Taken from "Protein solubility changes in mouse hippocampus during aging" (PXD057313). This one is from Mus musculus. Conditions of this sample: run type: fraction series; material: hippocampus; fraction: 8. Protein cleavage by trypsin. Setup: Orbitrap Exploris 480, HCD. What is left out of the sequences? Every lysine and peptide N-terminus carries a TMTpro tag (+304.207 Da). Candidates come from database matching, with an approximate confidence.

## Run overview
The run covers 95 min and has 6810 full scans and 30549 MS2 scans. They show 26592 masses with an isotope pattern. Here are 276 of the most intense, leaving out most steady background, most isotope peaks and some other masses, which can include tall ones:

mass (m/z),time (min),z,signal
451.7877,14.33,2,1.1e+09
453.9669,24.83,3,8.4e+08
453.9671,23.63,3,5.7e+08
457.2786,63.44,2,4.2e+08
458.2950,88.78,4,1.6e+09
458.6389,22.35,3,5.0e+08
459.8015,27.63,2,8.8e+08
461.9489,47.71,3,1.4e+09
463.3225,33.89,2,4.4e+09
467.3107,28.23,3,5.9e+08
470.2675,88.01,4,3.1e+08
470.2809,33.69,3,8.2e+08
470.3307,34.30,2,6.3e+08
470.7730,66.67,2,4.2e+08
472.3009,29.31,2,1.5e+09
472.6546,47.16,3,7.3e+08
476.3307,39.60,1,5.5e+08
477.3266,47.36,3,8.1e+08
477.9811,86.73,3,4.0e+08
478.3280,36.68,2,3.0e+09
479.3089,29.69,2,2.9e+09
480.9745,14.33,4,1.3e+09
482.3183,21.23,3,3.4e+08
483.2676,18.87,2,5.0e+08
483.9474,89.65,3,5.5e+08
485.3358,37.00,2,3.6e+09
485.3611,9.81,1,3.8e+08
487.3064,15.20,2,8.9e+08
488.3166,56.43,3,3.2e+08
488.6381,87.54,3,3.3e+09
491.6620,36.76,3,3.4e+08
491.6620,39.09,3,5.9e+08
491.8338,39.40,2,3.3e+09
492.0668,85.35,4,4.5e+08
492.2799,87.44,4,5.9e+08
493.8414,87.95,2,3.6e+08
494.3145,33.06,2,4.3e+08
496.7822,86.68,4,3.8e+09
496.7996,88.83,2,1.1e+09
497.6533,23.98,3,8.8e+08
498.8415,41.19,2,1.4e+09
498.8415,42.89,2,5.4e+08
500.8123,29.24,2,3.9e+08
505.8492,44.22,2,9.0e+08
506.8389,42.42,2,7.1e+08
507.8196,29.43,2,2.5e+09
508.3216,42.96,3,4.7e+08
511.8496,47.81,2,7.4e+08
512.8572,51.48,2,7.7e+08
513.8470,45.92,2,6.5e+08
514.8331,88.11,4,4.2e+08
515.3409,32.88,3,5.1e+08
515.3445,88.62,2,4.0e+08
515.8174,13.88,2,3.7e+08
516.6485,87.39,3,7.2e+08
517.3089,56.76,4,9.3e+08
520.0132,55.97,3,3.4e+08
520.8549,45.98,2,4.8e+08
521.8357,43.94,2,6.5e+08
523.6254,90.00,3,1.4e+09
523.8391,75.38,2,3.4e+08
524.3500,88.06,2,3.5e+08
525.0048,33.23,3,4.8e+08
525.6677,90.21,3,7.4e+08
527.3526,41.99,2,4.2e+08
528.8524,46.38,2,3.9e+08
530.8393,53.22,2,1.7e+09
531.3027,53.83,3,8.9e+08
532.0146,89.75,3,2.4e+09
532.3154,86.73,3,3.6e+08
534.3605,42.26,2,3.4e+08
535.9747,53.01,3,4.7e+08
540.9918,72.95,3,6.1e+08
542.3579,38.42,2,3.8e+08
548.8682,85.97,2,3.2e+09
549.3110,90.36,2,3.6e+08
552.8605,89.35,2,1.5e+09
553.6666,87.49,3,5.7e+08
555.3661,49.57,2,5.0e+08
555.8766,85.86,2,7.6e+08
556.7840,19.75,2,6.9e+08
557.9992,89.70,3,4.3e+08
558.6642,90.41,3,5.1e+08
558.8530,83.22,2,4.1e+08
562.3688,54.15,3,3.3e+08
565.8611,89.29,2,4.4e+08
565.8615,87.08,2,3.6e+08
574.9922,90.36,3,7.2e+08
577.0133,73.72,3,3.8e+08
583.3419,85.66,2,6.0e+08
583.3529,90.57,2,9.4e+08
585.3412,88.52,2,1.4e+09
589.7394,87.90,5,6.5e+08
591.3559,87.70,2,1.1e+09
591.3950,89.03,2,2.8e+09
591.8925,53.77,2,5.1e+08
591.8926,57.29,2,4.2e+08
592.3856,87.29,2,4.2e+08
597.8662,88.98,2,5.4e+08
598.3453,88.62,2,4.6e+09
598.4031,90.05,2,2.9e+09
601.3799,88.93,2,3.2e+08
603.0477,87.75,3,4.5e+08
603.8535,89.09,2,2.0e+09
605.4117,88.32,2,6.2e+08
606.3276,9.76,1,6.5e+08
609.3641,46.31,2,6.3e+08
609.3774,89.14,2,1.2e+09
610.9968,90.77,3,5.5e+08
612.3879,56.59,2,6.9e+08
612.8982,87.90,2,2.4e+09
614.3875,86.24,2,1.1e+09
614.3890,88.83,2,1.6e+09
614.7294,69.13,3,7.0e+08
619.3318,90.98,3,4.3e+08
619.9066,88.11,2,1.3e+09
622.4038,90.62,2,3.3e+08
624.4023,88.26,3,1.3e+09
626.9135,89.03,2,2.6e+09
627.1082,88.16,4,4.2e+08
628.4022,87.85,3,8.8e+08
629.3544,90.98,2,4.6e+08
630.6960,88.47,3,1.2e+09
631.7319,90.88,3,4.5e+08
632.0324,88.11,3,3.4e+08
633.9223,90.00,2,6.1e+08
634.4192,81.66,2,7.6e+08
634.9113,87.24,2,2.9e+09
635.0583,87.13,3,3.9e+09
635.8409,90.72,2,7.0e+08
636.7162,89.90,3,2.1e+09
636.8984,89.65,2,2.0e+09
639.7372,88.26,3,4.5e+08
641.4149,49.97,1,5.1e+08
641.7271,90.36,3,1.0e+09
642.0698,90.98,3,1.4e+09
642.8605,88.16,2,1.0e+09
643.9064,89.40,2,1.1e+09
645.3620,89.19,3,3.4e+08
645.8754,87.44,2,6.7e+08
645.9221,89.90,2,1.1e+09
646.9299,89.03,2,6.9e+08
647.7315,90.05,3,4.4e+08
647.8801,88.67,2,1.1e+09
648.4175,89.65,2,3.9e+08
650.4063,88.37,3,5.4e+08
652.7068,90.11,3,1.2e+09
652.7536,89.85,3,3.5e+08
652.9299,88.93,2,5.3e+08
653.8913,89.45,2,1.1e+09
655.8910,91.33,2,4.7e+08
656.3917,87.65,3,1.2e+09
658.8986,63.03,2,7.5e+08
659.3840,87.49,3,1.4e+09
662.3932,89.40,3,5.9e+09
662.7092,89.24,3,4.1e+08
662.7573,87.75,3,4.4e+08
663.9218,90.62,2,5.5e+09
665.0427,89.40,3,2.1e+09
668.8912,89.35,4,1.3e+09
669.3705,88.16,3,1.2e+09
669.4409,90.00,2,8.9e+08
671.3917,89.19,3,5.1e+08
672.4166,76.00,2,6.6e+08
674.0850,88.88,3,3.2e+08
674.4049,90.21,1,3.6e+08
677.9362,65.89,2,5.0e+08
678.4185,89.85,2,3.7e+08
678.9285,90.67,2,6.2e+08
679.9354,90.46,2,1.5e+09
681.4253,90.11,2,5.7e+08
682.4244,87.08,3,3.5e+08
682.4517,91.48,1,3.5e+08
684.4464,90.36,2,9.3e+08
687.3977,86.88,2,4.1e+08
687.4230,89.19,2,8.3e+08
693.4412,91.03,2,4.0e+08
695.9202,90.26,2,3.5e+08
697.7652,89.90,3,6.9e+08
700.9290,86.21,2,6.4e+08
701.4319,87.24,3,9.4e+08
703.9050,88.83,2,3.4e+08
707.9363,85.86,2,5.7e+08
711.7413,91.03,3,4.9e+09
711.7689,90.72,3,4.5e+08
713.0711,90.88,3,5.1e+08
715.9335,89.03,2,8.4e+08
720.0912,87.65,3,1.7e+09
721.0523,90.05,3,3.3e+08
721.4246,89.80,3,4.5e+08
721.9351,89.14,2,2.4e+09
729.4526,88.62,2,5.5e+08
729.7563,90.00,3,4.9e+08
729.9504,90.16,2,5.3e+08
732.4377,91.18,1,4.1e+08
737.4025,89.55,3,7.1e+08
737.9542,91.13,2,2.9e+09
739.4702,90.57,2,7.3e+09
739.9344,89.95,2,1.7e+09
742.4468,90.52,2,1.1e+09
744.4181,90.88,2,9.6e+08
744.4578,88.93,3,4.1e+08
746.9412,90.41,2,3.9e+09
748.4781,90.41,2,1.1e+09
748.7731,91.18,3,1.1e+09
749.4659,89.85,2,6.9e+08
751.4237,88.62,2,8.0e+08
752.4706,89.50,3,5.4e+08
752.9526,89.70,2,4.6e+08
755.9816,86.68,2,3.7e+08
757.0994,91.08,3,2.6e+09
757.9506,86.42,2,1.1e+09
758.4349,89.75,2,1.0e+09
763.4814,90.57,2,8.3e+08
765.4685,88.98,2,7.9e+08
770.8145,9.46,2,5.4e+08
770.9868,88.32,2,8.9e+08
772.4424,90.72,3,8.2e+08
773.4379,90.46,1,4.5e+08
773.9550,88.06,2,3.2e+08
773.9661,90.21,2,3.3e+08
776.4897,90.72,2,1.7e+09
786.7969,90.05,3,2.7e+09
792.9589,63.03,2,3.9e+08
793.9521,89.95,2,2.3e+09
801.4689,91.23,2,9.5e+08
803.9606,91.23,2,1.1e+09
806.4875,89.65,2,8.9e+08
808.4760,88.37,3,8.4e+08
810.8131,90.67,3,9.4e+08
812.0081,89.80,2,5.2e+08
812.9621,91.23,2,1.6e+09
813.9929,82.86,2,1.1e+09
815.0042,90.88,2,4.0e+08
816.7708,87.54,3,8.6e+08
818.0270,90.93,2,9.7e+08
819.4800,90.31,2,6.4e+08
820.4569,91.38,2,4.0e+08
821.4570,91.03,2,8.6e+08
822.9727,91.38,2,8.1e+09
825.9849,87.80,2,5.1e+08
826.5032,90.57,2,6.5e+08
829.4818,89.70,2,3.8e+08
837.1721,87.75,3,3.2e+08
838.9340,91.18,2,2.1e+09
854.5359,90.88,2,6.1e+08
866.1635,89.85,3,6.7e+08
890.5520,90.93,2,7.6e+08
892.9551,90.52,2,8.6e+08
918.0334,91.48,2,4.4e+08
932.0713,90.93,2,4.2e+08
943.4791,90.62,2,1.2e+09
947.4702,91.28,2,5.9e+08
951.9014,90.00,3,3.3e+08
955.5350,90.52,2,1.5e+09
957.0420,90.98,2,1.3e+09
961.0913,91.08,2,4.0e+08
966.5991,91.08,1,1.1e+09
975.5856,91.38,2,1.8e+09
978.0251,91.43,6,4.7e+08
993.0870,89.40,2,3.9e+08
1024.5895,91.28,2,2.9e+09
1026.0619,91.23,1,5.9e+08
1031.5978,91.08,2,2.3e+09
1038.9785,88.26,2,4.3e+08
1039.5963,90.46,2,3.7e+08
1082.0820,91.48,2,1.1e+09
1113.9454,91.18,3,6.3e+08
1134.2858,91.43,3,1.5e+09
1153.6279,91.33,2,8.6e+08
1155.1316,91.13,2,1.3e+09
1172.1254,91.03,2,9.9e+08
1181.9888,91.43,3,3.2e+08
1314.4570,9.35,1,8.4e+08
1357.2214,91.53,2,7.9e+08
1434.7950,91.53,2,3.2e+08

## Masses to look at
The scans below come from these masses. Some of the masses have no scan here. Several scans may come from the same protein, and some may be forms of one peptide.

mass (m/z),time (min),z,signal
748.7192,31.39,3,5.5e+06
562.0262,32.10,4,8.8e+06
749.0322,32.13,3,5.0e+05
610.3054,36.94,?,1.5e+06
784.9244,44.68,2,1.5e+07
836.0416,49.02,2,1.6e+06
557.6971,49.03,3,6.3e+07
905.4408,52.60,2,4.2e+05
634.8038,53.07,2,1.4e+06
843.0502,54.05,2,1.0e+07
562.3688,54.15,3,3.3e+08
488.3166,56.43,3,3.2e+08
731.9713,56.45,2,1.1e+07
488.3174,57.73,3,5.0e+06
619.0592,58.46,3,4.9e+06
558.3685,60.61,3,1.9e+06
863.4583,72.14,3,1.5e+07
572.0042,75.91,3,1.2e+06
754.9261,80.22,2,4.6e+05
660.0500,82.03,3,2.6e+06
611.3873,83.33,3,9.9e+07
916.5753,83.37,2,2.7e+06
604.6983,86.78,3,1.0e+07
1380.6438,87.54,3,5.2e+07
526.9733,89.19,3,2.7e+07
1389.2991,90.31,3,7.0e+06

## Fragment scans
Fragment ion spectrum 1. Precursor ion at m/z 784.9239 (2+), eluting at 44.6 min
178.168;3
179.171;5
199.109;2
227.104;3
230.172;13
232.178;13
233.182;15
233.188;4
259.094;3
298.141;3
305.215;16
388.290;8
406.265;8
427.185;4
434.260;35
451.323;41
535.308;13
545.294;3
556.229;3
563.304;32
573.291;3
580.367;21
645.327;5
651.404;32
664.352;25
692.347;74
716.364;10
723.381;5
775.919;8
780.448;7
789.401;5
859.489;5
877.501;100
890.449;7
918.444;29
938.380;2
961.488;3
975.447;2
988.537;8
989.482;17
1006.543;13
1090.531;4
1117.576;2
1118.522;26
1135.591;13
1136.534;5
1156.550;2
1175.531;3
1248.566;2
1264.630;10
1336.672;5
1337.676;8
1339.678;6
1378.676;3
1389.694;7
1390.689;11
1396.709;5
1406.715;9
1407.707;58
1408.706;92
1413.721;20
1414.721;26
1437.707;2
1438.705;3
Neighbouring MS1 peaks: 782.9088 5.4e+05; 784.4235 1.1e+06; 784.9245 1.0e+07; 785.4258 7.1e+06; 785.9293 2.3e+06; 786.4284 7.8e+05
Match: EEEPEAEK, probability 99%
Source protein: Neurofilament medium polypeptide (Nefm, P08553)
Annotated peaks: {"int EP-CO": 199.11, "int EP": 227.10, "int EE": 259.09, "int PEA": 298.14, "cleaved tag": 305.22, "a1": 406.27, "int EPEA": 427.19, "b1": 434.26, "y1": 451.32, "a2": 535.31, "b2-H2O": 545.29, "b2": 563.30, "y2": 580.37, "y3": 651.40, "a3": 664.35, "b3": 692.35, "precursor-H2O 2+": 775.92, "y4": 780.45, "b4": 789.40, "y5-H2O": 859.49, "y5": 877.50, "a5": 890.45, "b5": 918.44, "a6": 961.49, "y6-H2O": 988.54, "b6": 989.48, "y6": 1006.54, "a7": 1090.53, "y7-H2O": 1117.58, "b7": 1118.52, "y7": 1135.59}

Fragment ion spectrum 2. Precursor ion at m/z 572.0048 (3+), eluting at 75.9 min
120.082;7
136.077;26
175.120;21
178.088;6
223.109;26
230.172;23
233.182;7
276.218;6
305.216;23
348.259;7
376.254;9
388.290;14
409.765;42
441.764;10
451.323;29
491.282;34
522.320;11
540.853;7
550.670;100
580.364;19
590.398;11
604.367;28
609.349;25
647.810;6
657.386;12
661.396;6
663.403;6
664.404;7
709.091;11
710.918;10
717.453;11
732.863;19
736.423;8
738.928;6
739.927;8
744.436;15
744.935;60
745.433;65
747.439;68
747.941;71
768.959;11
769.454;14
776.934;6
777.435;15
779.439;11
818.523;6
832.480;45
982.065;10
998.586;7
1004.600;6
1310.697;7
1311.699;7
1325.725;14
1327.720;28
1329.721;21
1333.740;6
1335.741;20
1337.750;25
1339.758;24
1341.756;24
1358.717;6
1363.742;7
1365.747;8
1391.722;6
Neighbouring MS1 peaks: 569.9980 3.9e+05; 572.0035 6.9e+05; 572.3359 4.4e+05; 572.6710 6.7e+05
Match: ADILDQM(ox)RK, probability 65%
Source protein: Aspartoacylase (Aspa, Q8R3P0), if the peptide is right
Annotated peaks: {"cleaved tag": 305.22, "a1": 348.26, "b1": 376.25, "y4-CH4SO 2+": 409.77, "y4 2+": 441.76, "y1": 451.32, "b2": 491.28, "precursor-CH4SO 3+": 550.67, "y2-NH3": 590.40, "b3": 604.37, "b4": 717.45, "y4-CH4SO": 818.52, "b5": 832.48}

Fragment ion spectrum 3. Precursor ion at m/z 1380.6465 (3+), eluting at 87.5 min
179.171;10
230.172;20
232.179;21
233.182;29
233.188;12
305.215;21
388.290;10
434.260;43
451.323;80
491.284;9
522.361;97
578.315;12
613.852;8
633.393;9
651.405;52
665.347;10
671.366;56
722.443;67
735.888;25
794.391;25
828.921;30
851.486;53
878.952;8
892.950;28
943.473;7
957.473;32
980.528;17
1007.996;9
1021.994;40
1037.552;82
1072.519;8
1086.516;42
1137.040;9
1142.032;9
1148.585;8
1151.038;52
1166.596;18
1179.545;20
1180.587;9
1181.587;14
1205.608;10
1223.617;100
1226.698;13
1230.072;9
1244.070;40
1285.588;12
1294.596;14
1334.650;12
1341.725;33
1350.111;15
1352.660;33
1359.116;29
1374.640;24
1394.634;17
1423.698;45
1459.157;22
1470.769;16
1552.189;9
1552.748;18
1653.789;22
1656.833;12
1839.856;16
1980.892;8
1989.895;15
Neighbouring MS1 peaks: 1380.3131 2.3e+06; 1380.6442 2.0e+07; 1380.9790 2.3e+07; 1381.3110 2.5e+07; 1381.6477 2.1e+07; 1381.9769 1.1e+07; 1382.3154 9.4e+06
Match: EGSSEKDEGEQEEEEGETEAEGEGEEAEAK, probability 99%
Source protein: Neurofilament medium polypeptide (Nefm, P08553)
Annotated peaks: {"cleaved tag": 305.22, "b1": 434.26, "y1": 451.32, "b2": 491.28, "y2": 522.36, "b3": 578.32, "b6 2+": 613.85, "y3-H2O": 633.39, "y3": 651.41, "b4": 665.35, "b7 2+": 671.37, "y4": 722.44, "b8 2+": 735.89, "b5": 794.39, "b10 2+": 828.92, "y5": 851.49, "b11 2+": 892.95, "b12 2+": 957.47, "y6": 980.53, "b13 2+": 1021.99, "y7": 1037.55, "b14 2+": 1086.52, "b15-H2O 2+": 1142.03, "y8-H2O": 1148.59, "b15 2+": 1151.04, "y8": 1166.60, "b16 2+": 1179.55, "y9-H2O": 1205.61, "y9": 1223.62, "b6": 1226.70, "b17 2+": 1244.07, "b18-H2O 2+": 1285.59, "b18 2+": 1294.60, "y10-H2O": 1334.65, "b7": 1341.73, "b19-H2O 2+": 1350.11, "y10": 1352.66, "b19 2+": 1359.12, "precursor-H2O 3+": 1374.64, "b20 2+": 1394.63, "y11": 1423.70, "b21 2+": 1459.16, "b8": 1470.77, "b23 2+": 1552.19, "y12": 1552.75, "y13": 1653.79, "b10": 1656.83, "y15": 1839.86}

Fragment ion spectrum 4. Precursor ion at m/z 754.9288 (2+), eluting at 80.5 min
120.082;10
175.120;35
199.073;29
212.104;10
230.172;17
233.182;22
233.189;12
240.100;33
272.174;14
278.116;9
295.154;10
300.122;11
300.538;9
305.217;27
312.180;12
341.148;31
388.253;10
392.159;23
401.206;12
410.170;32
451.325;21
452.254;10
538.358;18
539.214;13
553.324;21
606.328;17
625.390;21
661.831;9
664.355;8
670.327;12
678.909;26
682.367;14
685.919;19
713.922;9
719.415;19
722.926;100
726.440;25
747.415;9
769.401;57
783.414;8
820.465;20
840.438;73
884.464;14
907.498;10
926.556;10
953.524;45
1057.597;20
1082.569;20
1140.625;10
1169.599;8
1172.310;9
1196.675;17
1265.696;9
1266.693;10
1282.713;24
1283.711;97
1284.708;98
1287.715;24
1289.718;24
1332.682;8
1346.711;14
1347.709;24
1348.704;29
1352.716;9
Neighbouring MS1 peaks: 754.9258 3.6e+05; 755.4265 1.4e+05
Match: M(ox)MSLTSSK, probability 90%
Source protein: Serine protease HTRA1 (Htra1, Q9R118)
Annotated peaks: {"cleaved tag": 305.22, "y1": 451.33, "b1": 452.25, "y2": 538.36, "b3-CH4SO": 606.33, "y3": 625.39, "b3": 670.33, "b4-CH4SO": 719.42, "precursor-CH4SO 2+": 722.93, "y4": 726.44, "b4": 783.41, "b5-CH4SO": 820.47, "b5": 884.46, "b6-CH4SO": 907.50, "y6": 926.56, "y7": 1057.60}

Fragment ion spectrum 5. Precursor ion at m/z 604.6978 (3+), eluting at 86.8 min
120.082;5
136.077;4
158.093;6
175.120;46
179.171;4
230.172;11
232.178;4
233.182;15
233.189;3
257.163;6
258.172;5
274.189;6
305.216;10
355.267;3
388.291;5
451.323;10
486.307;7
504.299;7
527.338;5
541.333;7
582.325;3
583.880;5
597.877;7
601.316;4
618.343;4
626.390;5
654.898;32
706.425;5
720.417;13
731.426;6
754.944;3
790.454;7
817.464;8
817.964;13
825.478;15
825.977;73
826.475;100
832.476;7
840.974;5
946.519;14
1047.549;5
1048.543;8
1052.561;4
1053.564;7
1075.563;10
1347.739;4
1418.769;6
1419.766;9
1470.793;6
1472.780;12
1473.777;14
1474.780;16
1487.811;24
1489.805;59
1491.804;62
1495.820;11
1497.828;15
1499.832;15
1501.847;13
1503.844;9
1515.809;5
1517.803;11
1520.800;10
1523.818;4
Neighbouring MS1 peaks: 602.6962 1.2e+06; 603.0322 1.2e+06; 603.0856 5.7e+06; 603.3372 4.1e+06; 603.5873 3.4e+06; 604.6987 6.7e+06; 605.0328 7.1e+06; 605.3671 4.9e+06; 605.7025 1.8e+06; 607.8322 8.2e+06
Match: KENTLNMVVR, probability 99%
Source protein: Serine protease HTRA1 (Htra1, Q9R118)
Annotated peaks: {"y1-NH3": 158.09, "y1": 175.12, "y2-NH3": 257.16, "y2": 274.19, "cleaved tag": 305.22, "y4": 504.30, "b4 2+": 541.33, "b5 2+": 597.88, "y5-NH3": 601.32, "y5": 618.34, "b6 2+": 654.90, "b7 2+": 720.42, "y6": 731.43, "y7": 832.48, "y8": 946.52, "y9": 1075.56}

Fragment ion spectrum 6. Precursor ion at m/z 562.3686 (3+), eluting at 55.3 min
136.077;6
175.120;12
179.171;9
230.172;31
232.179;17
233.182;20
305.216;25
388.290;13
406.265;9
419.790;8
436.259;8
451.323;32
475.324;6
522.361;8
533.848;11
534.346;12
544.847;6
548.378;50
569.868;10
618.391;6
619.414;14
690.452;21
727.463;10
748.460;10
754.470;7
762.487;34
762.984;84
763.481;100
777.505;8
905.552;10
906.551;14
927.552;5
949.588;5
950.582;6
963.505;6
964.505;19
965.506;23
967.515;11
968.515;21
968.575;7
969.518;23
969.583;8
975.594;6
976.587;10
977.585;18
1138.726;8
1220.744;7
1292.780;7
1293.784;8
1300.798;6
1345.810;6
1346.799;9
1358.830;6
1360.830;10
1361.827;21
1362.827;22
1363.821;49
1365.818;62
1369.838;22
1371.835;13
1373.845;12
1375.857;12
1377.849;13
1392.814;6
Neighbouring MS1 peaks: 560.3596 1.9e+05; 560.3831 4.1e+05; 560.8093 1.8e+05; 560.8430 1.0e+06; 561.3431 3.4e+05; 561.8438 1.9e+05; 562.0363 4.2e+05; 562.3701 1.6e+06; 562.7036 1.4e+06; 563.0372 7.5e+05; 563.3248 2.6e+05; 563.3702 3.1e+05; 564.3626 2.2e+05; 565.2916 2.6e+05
Match: TKVEAPK, probability 90%
Source protein: Neurofilament medium polypeptide (Nefm, P08553)
Annotated peaks: {"cleaved tag": 305.22, "b1": 406.27, "b2 2+": 419.79, "y1": 451.32, "b4 2+": 533.85, "b4 2+ 13C": 534.35, "y2": 548.38, "y3": 619.41, "y4": 748.46}

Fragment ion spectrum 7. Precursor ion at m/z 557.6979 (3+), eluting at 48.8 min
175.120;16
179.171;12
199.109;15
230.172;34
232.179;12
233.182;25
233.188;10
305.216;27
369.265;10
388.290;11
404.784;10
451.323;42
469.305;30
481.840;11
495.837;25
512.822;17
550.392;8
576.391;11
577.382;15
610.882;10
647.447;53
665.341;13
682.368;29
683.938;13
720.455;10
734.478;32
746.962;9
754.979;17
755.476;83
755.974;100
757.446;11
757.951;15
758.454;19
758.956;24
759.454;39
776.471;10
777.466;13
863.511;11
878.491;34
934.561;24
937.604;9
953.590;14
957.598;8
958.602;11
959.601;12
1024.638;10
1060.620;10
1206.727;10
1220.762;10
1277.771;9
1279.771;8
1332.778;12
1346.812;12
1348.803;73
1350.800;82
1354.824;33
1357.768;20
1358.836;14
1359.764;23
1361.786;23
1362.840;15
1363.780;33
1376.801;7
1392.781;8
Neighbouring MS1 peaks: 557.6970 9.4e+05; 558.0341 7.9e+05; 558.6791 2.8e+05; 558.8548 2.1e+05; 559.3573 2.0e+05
Match: KAESPVK, probability 99%
Source protein: Neurofilament medium polypeptide (Nefm, P08553)
Annotated peaks: {"cleaved tag": 305.22, "b1 2+": 369.27, "b2 2+": 404.78, "y1": 451.32, "b3 2+": 469.31, "b4 2+": 512.82, "y2": 550.39, "b6 2+": 610.88, "y3": 647.45, "y4": 734.48, "y6": 934.56, "b3": 937.60, "b4": 1024.64, "b6": 1220.76}

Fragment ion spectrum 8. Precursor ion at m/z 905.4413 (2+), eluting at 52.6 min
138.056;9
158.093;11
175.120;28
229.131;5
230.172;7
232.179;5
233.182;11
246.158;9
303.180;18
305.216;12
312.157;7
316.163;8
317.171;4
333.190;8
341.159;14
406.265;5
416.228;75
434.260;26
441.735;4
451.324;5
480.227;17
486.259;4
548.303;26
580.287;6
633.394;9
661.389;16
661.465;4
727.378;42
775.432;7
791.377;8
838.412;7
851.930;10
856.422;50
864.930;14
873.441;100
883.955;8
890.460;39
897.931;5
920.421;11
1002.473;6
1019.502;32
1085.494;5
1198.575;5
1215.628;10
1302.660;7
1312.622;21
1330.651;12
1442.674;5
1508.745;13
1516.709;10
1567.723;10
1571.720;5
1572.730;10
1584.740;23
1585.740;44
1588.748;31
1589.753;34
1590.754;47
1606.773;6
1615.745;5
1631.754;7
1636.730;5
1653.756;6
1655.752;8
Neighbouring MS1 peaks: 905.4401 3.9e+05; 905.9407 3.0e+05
Match: ENINDEPVDM(ox)SAR, probability 99%
Source protein: Transcriptional repressor p66-beta (Gatad2b, Q8VHR5)
Annotated peaks: {"y1-NH3": 158.09, "y1": 175.12, "y2-NH3": 229.13, "y2": 246.16, "cleaved tag": 305.22, "int PVD": 312.16, "y3-NH3": 316.16, "y3": 333.19, "a1": 406.27, "y4-CH4SO": 416.23, "b1": 434.26, "y4": 480.23, "b2": 548.30, "a3": 633.39, "b3": 661.39, "y7-CH4SO": 727.38, "b4": 775.43, "y7": 791.38, "y8-CH4SO": 856.42, "b5-NH3": 873.44, "b5": 890.46, "y8": 920.42, "b6-NH3": 1002.47, "b6": 1019.50, "y10-CH4SO": 1085.49, "y11-CH4SO": 1198.58, "b8": 1215.63, "a9": 1302.66, "y12-CH4SO": 1312.62, "b9": 1330.65}

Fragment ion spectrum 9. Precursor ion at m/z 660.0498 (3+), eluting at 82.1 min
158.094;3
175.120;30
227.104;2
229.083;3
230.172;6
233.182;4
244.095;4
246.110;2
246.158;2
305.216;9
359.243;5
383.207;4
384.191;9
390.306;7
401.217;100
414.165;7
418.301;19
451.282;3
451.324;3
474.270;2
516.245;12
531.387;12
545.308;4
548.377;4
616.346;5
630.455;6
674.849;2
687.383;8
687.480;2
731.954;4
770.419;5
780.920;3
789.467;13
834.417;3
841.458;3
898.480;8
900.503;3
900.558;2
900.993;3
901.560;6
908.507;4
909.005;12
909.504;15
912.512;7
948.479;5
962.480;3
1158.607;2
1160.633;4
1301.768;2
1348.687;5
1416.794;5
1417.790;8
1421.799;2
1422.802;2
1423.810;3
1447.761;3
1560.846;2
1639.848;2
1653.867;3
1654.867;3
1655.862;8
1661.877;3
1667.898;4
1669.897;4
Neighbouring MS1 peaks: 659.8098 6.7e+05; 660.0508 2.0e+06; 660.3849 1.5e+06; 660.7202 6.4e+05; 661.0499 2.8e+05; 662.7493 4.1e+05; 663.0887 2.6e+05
Match: ILVGNKNDDPER, probability 99%
Source protein: Ras-related protein Rab-35 (Rab35, Q6PHN9)
Annotated peaks: {"y1-NH3": 158.09, "y1": 175.12, "int PE": 227.10, "cleaved tag": 305.22, "y3-H2O": 383.21, "y3-NH3": 384.19, "a1": 390.31, "y3": 401.22, "b1": 418.30, "y4": 516.25, "b2": 531.39, "b3": 630.46, "y9 2+": 674.85, "b4": 687.48, "b8 2+": 731.95, "y11 2+": 780.92, "b9 2+": 789.47, "y9": 1348.69, "y10": 1447.76, "y11": 1560.85}

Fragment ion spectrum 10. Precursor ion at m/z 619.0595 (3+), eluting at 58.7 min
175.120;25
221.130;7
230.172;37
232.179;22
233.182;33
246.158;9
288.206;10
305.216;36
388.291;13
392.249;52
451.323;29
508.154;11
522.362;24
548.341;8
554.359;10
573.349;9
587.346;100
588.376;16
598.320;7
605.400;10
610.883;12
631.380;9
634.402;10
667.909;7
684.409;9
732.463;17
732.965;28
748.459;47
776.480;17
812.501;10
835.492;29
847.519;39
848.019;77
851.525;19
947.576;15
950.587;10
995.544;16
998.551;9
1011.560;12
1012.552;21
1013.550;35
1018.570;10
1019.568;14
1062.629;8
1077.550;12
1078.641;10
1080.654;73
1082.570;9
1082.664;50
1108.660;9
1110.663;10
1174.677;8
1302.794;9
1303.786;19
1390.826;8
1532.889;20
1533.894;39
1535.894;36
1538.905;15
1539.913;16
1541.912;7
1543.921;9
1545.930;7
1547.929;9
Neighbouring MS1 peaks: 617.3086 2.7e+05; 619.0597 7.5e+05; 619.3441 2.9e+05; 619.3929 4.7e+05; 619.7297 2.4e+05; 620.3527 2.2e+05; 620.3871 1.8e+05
Match: SPVKSPEAK, probability 99%
Source protein: Neurofilament medium polypeptide (Nefm, P08553)
Annotated peaks: {"cleaved tag": 305.22, "b1": 392.25, "y1": 451.32, "y2": 522.36, "b5 2+": 554.36, "b3": 588.38, "y6 2+": 634.40, "y8 2+": 732.46, "y8 2+ 13C": 732.97, "y4": 748.46, "y5": 835.49}

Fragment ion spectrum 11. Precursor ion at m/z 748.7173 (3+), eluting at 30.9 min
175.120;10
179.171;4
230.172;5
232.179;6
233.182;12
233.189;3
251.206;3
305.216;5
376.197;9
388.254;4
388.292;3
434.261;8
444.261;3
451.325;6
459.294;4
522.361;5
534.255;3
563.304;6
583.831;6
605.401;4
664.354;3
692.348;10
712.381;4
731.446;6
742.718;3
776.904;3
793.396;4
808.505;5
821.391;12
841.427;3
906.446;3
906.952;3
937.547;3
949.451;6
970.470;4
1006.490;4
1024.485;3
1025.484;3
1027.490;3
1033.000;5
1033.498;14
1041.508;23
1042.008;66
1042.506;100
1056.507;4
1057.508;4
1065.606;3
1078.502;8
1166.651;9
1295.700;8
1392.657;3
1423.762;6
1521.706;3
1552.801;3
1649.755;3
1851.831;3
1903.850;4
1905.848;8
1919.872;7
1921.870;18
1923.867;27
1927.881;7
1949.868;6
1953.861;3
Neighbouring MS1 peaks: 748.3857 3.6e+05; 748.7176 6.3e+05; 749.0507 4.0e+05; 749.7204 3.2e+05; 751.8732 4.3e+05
Match: EEEEQETQEKGSGR, probability 99%
Source protein: Neurofilament medium polypeptide (Nefm, P08553)
Annotated peaks: {"y1": 175.12, "cleaved tag": 305.22, "y4": 376.20, "b1": 434.26, "b2": 563.30, "y8 2+": 583.83, "a3": 664.35, "b3": 692.35, "y10 2+": 712.38, "precursor-H2O 3+": 742.72, "y11 2+": 776.90, "a4": 793.40, "y5": 808.51, "b4": 821.39, "y12 2+": 841.43, "y6": 937.55, "b5": 949.45, "y7": 1065.61, "b6": 1078.50, "y8": 1166.65, "y9": 1295.70, "y10": 1423.76, "y11": 1552.80}

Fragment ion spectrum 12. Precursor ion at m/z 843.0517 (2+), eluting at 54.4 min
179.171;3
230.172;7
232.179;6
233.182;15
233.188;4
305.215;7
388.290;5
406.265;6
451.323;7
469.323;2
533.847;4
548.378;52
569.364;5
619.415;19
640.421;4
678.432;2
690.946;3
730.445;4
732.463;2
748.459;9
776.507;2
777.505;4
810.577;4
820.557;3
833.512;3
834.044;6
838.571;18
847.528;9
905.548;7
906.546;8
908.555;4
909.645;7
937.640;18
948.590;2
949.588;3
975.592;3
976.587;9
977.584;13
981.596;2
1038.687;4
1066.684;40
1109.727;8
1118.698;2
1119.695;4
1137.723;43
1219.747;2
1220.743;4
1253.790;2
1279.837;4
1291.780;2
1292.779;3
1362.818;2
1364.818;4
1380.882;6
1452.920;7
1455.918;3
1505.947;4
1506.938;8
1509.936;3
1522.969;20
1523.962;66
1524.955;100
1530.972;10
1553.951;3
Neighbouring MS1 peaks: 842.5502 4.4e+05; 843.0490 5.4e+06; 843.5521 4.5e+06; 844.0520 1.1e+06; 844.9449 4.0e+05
Same neutral mass as scan 6, in a different charge state. The peaks in common include that scan's b1, b4 2+, y1, y2, y3 and y4.
Match: TKVEAPK, probability 99%
Source protein: Neurofilament medium polypeptide (Nefm, P08553)
Annotated peaks: {"cleaved tag": 305.22, "b1": 406.27, "y1": 451.32, "b4 2+": 533.85, "y2": 548.38, "b5 2+": 569.36, "y3": 619.42, "y6 2+": 640.42, "y4-H2O": 730.45, "int KVEA": 732.46, "y4": 748.46, "a2": 810.58, "b2-H2O": 820.56, "precursor-H2O 2+": 834.04, "b2": 838.57, "y5": 847.53, "a3": 909.65, "b3": 937.64, "a4": 1038.69, "b4": 1066.68, "a5": 1109.73, "b5": 1137.72, "y6": 1279.84}

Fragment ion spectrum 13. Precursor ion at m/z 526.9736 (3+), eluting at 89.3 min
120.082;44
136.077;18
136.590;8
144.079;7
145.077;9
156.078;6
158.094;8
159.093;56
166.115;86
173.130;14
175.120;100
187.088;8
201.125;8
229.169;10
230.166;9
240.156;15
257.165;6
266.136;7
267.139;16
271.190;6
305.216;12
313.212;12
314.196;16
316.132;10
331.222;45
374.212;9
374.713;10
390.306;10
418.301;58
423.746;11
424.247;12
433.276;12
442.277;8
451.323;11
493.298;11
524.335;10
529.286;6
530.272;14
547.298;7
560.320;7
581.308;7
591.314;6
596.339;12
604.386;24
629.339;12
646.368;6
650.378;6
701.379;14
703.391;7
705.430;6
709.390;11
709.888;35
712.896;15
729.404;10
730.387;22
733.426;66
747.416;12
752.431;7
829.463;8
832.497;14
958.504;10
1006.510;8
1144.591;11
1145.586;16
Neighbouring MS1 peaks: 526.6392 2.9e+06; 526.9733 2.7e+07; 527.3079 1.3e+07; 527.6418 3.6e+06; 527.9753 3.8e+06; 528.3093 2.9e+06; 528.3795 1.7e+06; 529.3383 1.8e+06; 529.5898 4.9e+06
Match: LWEVTVTDRR, probability 99%
Source protein: NF-kappa-B inhibitor-interacting Ras-like protein 1 (Nkiras1, Q8CEC5)
Annotated peaks: {"y1-NH3": 158.09, "immonium W": 159.09, "y2 2+": 166.12, "int VT-CO": 173.13, "y1": 175.12, "int VT": 201.13, "cleaved tag": 305.22, "y2-H2O": 313.21, "y2-NH3": 314.20, "int WE": 316.13, "y2": 331.22, "y6 2+": 374.21, "a1": 390.31, "b1": 418.30, "y7 2+": 423.75, "y4-H2O": 529.29, "y4-NH3": 530.27, "y4": 547.30, "y9 2+": 581.31, "b2": 604.39, "y5-NH3": 629.34, "y5": 646.37, "a3": 705.43, "y6-H2O": 729.40, "y6-NH3": 730.39, "b3": 733.43, "y6": 747.42, "y7-NH3": 829.46, "b4": 832.50, "y8-NH3": 958.50, "y9-NH3": 1144.59}

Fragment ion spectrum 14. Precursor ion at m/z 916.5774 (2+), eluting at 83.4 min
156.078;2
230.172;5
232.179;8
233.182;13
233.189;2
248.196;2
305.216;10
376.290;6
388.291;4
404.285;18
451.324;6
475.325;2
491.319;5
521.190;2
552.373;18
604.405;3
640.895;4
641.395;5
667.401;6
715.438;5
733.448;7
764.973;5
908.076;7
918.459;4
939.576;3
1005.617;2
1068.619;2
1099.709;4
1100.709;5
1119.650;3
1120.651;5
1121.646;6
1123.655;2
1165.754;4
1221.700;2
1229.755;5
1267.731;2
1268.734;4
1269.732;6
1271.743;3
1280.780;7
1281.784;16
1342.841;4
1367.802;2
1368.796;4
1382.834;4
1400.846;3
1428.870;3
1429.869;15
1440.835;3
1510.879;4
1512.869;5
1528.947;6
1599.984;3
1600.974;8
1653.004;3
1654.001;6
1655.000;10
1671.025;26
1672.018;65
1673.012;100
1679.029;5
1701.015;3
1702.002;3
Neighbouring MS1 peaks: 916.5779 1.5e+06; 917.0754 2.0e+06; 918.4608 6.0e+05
Match: VSLEKDTK, probability 99%
Source protein: Neurofilament medium polypeptide (Nefm, P08553)
Annotated peaks: {"cleaved tag": 305.22, "a1": 376.29, "b1": 404.29, "y1": 451.32, "b2": 491.32, "y2": 552.37, "b3": 604.41, "b6 2+": 640.90, "b6 2+ 13C": 641.40, "y3": 667.40, "b4-H2O": 715.44, "b4": 733.45, "y4": 1099.71, "y4 13C": 1100.71, "b5": 1165.75, "b6": 1280.78, "y7": 1428.87}

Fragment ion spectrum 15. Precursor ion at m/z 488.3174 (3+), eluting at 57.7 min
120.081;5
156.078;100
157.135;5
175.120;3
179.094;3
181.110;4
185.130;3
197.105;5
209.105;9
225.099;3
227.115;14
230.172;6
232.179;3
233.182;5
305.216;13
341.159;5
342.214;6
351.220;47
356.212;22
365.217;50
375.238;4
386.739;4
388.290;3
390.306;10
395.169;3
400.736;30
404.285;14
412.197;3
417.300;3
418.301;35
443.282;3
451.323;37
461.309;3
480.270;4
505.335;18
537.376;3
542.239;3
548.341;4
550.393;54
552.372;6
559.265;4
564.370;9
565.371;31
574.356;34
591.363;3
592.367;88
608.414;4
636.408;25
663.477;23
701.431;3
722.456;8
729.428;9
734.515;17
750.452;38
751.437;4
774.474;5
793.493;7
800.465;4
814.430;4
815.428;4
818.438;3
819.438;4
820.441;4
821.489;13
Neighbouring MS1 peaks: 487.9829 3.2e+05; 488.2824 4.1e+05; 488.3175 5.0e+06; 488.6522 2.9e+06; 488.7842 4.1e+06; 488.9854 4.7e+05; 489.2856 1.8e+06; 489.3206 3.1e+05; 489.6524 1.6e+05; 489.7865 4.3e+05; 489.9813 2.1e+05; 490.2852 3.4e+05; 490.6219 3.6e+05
Match: VTSHAIVK, probability 99%
Source protein: Neurofilament medium polypeptide (Nefm, P08553)
Annotated peaks: {"int AI-CO": 157.14, "int HA-CO": 181.11, "int AI": 185.13, "int SH-CO": 197.11, "int HA": 209.11, "int SH": 225.10, "cleaved tag": 305.22, "b4-H2O 2+": 356.21, "b4 2+": 365.22, "b5 2+": 400.74, "b1": 404.29, "y1": 451.32, "b2": 505.34, "y2": 550.39, "a3": 564.37, "b3-H2O": 574.36, "b3": 592.37, "y3": 663.48, "a4": 701.43, "b4": 729.43, "y4": 734.52, "b5": 800.47}

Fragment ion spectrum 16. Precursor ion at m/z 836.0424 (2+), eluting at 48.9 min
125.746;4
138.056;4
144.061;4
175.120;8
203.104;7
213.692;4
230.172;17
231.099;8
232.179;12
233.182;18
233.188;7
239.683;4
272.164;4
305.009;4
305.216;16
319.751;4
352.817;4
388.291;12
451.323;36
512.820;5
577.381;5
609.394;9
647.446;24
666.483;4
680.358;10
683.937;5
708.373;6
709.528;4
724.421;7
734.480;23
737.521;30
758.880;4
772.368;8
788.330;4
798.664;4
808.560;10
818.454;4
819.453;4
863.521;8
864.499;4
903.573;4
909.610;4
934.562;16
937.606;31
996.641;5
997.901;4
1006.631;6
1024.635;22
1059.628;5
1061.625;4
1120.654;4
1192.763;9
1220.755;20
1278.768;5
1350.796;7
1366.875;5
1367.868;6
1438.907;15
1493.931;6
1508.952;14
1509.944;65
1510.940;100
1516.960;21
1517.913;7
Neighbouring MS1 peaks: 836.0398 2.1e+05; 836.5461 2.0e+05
Same neutral mass as scan 7, at another charge and at about the same time. The peaks in common include that scan's b3, b4, b4 2+, b6, y1, y3, y4 and y6.
Match: KAESPVK, probability 98%
Source protein: Neurofilament medium polypeptide (Nefm, P08553)
Annotated peaks: {"cleaved tag": 305.22, "y1": 451.32, "b4 2+": 512.82, "y3": 647.45, "a1": 709.53, "y4": 734.48, "b1": 737.52, "b2": 808.56, "y5": 863.52, "a3": 909.61, "y6": 934.56, "b3": 937.61, "a4": 996.64, "b4-H2O": 1006.63, "b4": 1024.64, "a6": 1192.76, "b6": 1220.76}

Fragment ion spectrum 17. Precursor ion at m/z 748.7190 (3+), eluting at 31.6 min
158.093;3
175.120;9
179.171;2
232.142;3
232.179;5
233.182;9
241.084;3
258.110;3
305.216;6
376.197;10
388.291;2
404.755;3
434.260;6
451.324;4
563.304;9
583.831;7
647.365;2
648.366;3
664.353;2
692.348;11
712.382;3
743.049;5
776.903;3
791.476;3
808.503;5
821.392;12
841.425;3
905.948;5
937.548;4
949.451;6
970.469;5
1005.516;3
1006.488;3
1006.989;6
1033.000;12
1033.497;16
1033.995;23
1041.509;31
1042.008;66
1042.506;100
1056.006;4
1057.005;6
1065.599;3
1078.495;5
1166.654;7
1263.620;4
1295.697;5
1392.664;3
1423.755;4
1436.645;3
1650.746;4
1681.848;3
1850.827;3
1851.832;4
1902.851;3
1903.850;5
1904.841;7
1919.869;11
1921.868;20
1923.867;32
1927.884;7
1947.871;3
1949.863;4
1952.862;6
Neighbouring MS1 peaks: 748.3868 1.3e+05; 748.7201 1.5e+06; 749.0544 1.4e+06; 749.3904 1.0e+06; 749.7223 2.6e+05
Same precursor as scan 11. Recurring here: that scan's y7, y8, y8 2+, y9, y10, y10 2+, y11 2+ and y12 2+.
Match: EEEEQETQEKGSGR, probability 99%
Source protein: Neurofilament medium polypeptide (Nefm, P08553)
Annotated peaks: {"y1-NH3": 158.09, "y1": 175.12, "y2": 232.14, "cleaved tag": 305.22, "y4": 376.20, "y5 2+": 404.76, "b1": 434.26, "b2": 563.30, "y8 2+": 583.83, "a3": 664.35, "b3": 692.35, "y10 2+": 712.38, "precursor-NH3 3+": 743.05, "y11 2+": 776.90, "y5-NH3": 791.48, "y5": 808.50, "b4": 821.39, "y12 2+": 841.43, "y13 2+": 905.95, "y6": 937.55, "b5": 949.45, "y7": 1065.60, "b6": 1078.50, "y8": 1166.65, "y9": 1295.70, "y10": 1423.76, "b9": 1436.65, "y12": 1681.85}

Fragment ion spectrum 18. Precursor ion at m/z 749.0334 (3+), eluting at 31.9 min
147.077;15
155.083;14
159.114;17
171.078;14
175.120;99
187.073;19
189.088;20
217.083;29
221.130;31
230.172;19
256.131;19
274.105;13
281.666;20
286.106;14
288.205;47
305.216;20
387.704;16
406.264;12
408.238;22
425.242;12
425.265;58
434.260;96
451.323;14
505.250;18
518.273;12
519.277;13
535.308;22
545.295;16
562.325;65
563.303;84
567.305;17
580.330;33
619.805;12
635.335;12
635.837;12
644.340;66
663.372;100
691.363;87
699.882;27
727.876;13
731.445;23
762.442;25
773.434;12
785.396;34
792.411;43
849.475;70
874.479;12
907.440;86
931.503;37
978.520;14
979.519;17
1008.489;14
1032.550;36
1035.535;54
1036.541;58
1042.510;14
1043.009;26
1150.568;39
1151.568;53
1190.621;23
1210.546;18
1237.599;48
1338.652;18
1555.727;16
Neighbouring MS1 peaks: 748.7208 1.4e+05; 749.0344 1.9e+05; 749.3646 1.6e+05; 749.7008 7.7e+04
Match: EEQTDTSDGESVTHHIR, probability 99%
Source protein: Guanine nucleotide-binding protein-like 1 (Gnl1, P36916)
Annotated peaks: {"int TS-H2O": 171.08, "y1": 175.12, "int GE": 187.07, "int TS": 189.09, "int TD": 217.08, "int GES": 274.11, "y4 2+": 281.67, "y2": 288.21, "cleaved tag": 305.22, "a1": 406.26, "y3-NH3": 408.24, "y7 2+": 425.24, "y3": 425.27, "b1": 434.26, "y9 2+": 518.27, "a2": 535.31, "b2-H2O": 545.30, "y4": 562.33, "b2": 563.30, "y5": 663.37, "b3": 691.36, "y6": 762.44, "b4": 792.41, "y7": 849.48, "b5": 907.44, "y8": 978.52, "y8 13C": 979.52, "b6": 1008.49, "y9": 1035.54, "y9 13C": 1036.54, "y10": 1150.57, "y10 13C": 1151.57, "b8": 1210.55, "y11": 1237.60, "y12": 1338.65}

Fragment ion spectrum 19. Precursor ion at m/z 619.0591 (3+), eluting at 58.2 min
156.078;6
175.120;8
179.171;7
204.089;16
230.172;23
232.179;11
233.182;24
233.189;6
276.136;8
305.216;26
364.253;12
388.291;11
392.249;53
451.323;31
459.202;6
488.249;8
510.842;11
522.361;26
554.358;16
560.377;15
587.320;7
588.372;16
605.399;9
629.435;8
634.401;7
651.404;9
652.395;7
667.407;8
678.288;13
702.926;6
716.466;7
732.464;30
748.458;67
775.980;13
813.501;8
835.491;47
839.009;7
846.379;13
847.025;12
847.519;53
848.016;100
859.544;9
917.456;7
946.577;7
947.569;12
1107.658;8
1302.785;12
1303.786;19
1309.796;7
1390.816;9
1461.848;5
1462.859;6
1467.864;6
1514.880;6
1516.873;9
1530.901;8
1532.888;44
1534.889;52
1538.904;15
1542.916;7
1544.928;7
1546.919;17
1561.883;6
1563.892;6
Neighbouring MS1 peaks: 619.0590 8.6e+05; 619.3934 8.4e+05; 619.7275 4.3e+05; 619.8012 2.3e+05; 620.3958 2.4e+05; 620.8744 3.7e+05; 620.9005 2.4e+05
Same precursor as scan 10. Shared peaks include that scan's b3, b5 2+, y1, y2, y4, y5, y6 2+ and y8 2+.
Match: SPVKSPEAK, probability 99%
Source protein: Neurofilament medium polypeptide (Nefm, P08553)
Annotated peaks: {"cleaved tag": 305.22, "a1": 364.25, "b1": 392.25, "y1": 451.32, "b4 2+": 510.84, "y2": 522.36, "b5 2+": 554.36, "a3": 560.38, "b3": 588.37, "int PVK": 629.44, "y6 2+": 634.40, "y3": 651.40, "b7 2+": 667.41, "b8 2+": 702.93, "int PVKS": 716.47, "y8 2+": 732.46, "y4": 748.46, "y5": 835.49}

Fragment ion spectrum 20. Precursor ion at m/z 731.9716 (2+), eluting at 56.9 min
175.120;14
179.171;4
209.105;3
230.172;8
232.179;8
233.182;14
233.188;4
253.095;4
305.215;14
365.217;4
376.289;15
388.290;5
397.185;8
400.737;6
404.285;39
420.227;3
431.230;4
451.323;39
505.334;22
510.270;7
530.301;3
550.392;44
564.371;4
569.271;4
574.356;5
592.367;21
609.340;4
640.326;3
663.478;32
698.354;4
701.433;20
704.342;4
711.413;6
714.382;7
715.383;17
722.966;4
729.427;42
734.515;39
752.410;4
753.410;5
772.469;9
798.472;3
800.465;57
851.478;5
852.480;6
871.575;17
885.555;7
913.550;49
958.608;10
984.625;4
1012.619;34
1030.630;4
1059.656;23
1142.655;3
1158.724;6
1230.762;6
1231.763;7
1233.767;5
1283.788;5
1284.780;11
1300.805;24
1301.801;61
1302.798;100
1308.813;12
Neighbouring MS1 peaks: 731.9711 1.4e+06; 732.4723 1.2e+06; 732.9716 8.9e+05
The same neutral mass as scan 15, at another charge. Shared peaks include scan 15's b4, b4 2+, b5, b5 2+, y1, y2, y3 and y4.
Match: VTSHAIVK, probability 99%
Source protein: Neurofilament medium polypeptide (Nefm, P08553)
Annotated peaks: {"int HA": 209.11, "cleaved tag": 305.22, "b4 2+": 365.22, "a1": 376.29, "int TSHA": 397.19, "b5 2+": 400.74, "b1": 404.29, "y1": 451.32, "b2": 505.33, "y2": 550.39, "a3": 564.37, "b3-H2O": 574.36, "b3": 592.37, "y3": 663.48, "a4": 701.43, "b4-H2O": 711.41, "precursor-H2O 2+": 722.97, "b4": 729.43, "y4": 734.52, "a5": 772.47, "b5": 800.47, "y5": 871.58, "a6": 885.56, "b6": 913.55, "y6": 958.61, "a7": 984.63, "b7": 1012.62, "y7": 1059.66}

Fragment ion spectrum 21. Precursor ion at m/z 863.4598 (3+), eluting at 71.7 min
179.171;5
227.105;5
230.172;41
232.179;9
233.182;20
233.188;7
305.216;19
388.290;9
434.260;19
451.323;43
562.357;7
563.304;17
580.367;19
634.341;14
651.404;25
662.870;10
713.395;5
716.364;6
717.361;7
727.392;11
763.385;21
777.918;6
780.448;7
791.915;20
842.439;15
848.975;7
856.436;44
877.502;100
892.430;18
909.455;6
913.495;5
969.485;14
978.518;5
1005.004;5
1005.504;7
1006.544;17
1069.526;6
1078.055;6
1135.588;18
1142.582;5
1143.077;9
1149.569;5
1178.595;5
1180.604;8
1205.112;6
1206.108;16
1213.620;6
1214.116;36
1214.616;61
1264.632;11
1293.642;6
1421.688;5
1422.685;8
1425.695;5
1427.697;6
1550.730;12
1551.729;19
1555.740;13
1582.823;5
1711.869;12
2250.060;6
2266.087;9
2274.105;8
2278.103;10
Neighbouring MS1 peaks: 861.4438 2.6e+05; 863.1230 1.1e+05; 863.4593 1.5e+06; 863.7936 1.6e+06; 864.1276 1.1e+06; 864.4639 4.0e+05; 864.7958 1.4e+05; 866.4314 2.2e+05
Compared with scan 1, the neutral mass is about 1019.52 Da heavier. The peaks in common include that scan's b2, y1, y2, y3, y4, y5, y6 and y7. Shifted by that mass: scan 1's b3 to 1711.87 (b9 here).
Match: EEAEEKEEEPEAEK, probability 99%
Source protein: Neurofilament medium polypeptide (Nefm, P08553)
Annotated peaks: {"int EP": 227.11, "cleaved tag": 305.22, "b1": 434.26, "y1": 451.32, "y2-H2O": 562.36, "b2": 563.30, "y2": 580.37, "b3": 634.34, "y3": 651.40, "b6 2+": 662.87, "b7 2+": 727.39, "b4": 763.39, "y4": 780.45, "b8 2+": 791.92, "y9 2+": 848.98, "b9 2+": 856.44, "y5": 877.50, "b5": 892.43, "y10 2+": 913.50, "b11 2+": 969.49, "b12 2+": 1005.00, "b12 2+ 13C": 1005.50, "y6": 1006.54, "b13 2+": 1069.53, "y13 2+": 1078.06, "y7": 1135.59, "y8": 1264.63, "b8": 1582.82, "b9": 1711.87}

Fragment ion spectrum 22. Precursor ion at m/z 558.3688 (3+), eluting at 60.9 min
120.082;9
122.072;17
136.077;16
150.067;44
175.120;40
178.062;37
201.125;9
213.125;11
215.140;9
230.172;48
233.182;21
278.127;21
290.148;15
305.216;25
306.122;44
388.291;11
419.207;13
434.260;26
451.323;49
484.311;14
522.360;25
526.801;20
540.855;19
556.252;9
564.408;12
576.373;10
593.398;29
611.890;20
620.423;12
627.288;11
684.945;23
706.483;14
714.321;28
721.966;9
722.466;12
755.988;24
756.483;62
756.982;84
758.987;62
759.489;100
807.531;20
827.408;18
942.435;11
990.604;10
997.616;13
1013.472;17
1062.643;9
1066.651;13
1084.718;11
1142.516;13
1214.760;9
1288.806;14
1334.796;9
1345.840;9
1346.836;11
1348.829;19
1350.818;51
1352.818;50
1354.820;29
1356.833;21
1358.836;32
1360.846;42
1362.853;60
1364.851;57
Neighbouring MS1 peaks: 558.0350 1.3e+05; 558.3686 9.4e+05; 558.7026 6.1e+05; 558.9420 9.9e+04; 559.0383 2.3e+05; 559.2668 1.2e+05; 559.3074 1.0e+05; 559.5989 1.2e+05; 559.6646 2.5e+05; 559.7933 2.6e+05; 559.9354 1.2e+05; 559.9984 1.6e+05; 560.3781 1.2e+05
Match: EKTIAAK, probability 90%
Source protein: Lon protease homolog, mitochondrial (Lonp1, Q8CGK3)
Annotated peaks: {"cleaved tag": 305.22, "b1": 434.26, "y1": 451.32, "b3 2+": 484.31, "y2": 522.36, "b4 2+": 540.86, "b5 2+": 576.37, "y3": 593.40, "b6 2+": 611.89, "y6 2+": 620.42, "y4": 706.48, "y5": 807.53}

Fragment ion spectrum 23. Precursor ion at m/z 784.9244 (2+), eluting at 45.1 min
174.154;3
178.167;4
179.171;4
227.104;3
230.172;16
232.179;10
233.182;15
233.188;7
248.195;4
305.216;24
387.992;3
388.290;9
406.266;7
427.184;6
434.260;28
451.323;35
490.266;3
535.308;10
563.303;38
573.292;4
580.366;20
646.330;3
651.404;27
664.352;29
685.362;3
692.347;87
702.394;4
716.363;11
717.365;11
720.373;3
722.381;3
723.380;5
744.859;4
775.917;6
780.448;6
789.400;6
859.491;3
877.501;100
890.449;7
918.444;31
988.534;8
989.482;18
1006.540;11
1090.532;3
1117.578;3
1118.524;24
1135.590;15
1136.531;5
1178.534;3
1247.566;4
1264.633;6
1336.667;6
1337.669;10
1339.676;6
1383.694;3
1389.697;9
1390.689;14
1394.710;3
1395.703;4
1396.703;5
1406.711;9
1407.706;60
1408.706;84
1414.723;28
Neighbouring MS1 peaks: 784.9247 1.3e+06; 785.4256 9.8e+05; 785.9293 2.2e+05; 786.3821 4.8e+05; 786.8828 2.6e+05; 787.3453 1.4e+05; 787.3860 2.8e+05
The same precursor as scan 1. The peaks in common include that scan's b7, y1, y2, y3, y4, y5, y6 and y7.
Match: EEEPEAEK, probability 99%
Source protein: Neurofilament medium polypeptide (Nefm, P08553)
Annotated peaks: {"int EP": 227.10, "cleaved tag": 305.22, "a1": 406.27, "int EPEA": 427.18, "b1": 434.26, "y1": 451.32, "a2": 535.31, "b2": 563.30, "y2": 580.37, "y3": 651.40, "a3": 664.35, "b3": 692.35, "precursor-H2O 2+": 775.92, "y4": 780.45, "b4": 789.40, "y5-H2O": 859.49, "y5": 877.50, "a5": 890.45, "b5": 918.44, "y6-H2O": 988.53, "b6": 989.48, "y6": 1006.54, "a7": 1090.53, "y7-H2O": 1117.58, "b7": 1118.52, "y7": 1135.59}

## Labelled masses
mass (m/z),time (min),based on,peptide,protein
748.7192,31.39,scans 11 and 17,EEEEQETQEKGSGR,Nefm
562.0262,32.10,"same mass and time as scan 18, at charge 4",EEQTDTSDGESVTHHIR,Gnl1
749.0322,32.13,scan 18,EEQTDTSDGESVTHHIR,Gnl1
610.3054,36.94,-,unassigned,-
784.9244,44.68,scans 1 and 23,EEEPEAEK,Nefm
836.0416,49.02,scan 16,KAESPVK,Nefm
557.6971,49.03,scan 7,KAESPVK,Nefm
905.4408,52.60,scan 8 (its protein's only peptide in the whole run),ENINDEPVDM(ox)SAR,Gatad2b (rests on one peptide)
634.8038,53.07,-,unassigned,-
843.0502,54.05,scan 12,TKVEAPK,Nefm
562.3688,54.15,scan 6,TKVEAPK,Nefm
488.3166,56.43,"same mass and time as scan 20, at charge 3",VTSHAIVK,Nefm
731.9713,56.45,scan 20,VTSHAIVK,Nefm
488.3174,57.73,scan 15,VTSHAIVK,Nefm
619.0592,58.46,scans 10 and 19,SPVKSPEAK,Nefm
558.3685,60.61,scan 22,EKTIAAK,Lonp1
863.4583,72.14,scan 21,EEAEEKEEEPEAEK,Nefm
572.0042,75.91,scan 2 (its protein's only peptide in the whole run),ADILDQM(ox)RK (uncertain),"Aspa, if the peptide is right (rests on one peptide)"
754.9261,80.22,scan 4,M(ox)MSLTSSK,Htra1
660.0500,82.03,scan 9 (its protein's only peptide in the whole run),ILVGNKNDDPER,Rab35 (rests on one peptide)
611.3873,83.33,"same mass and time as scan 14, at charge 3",VSLEKDTK,Nefm
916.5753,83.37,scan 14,VSLEKDTK,Nefm
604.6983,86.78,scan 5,KENTLNMVVR,Htra1
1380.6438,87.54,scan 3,EGSSEKDEGEQEEEEGETEAEGEGEEAEAK,Nefm
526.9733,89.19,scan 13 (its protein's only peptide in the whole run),LWEVTVTDRR,Nkiras1 (rests on one peptide)
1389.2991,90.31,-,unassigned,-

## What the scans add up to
- Scans 1, 3, 6, 7, 10, 11, 12, 14, 15, 16, 17, 19, 20, 21 and 23: 9 peptides of Neurofilament medium polypeptide (Nefm, P08553). These scans cover residues 438-444, 488-510, 548-577, 666-672, 688-695, 742-755 and 835-842 of its 848 residues.
- Scans 4 and 5: 2 peptides of Serine protease HTRA1 (Htra1, Q9R118). These scans cover residues 387-394 and 454-463 of its 480 residues.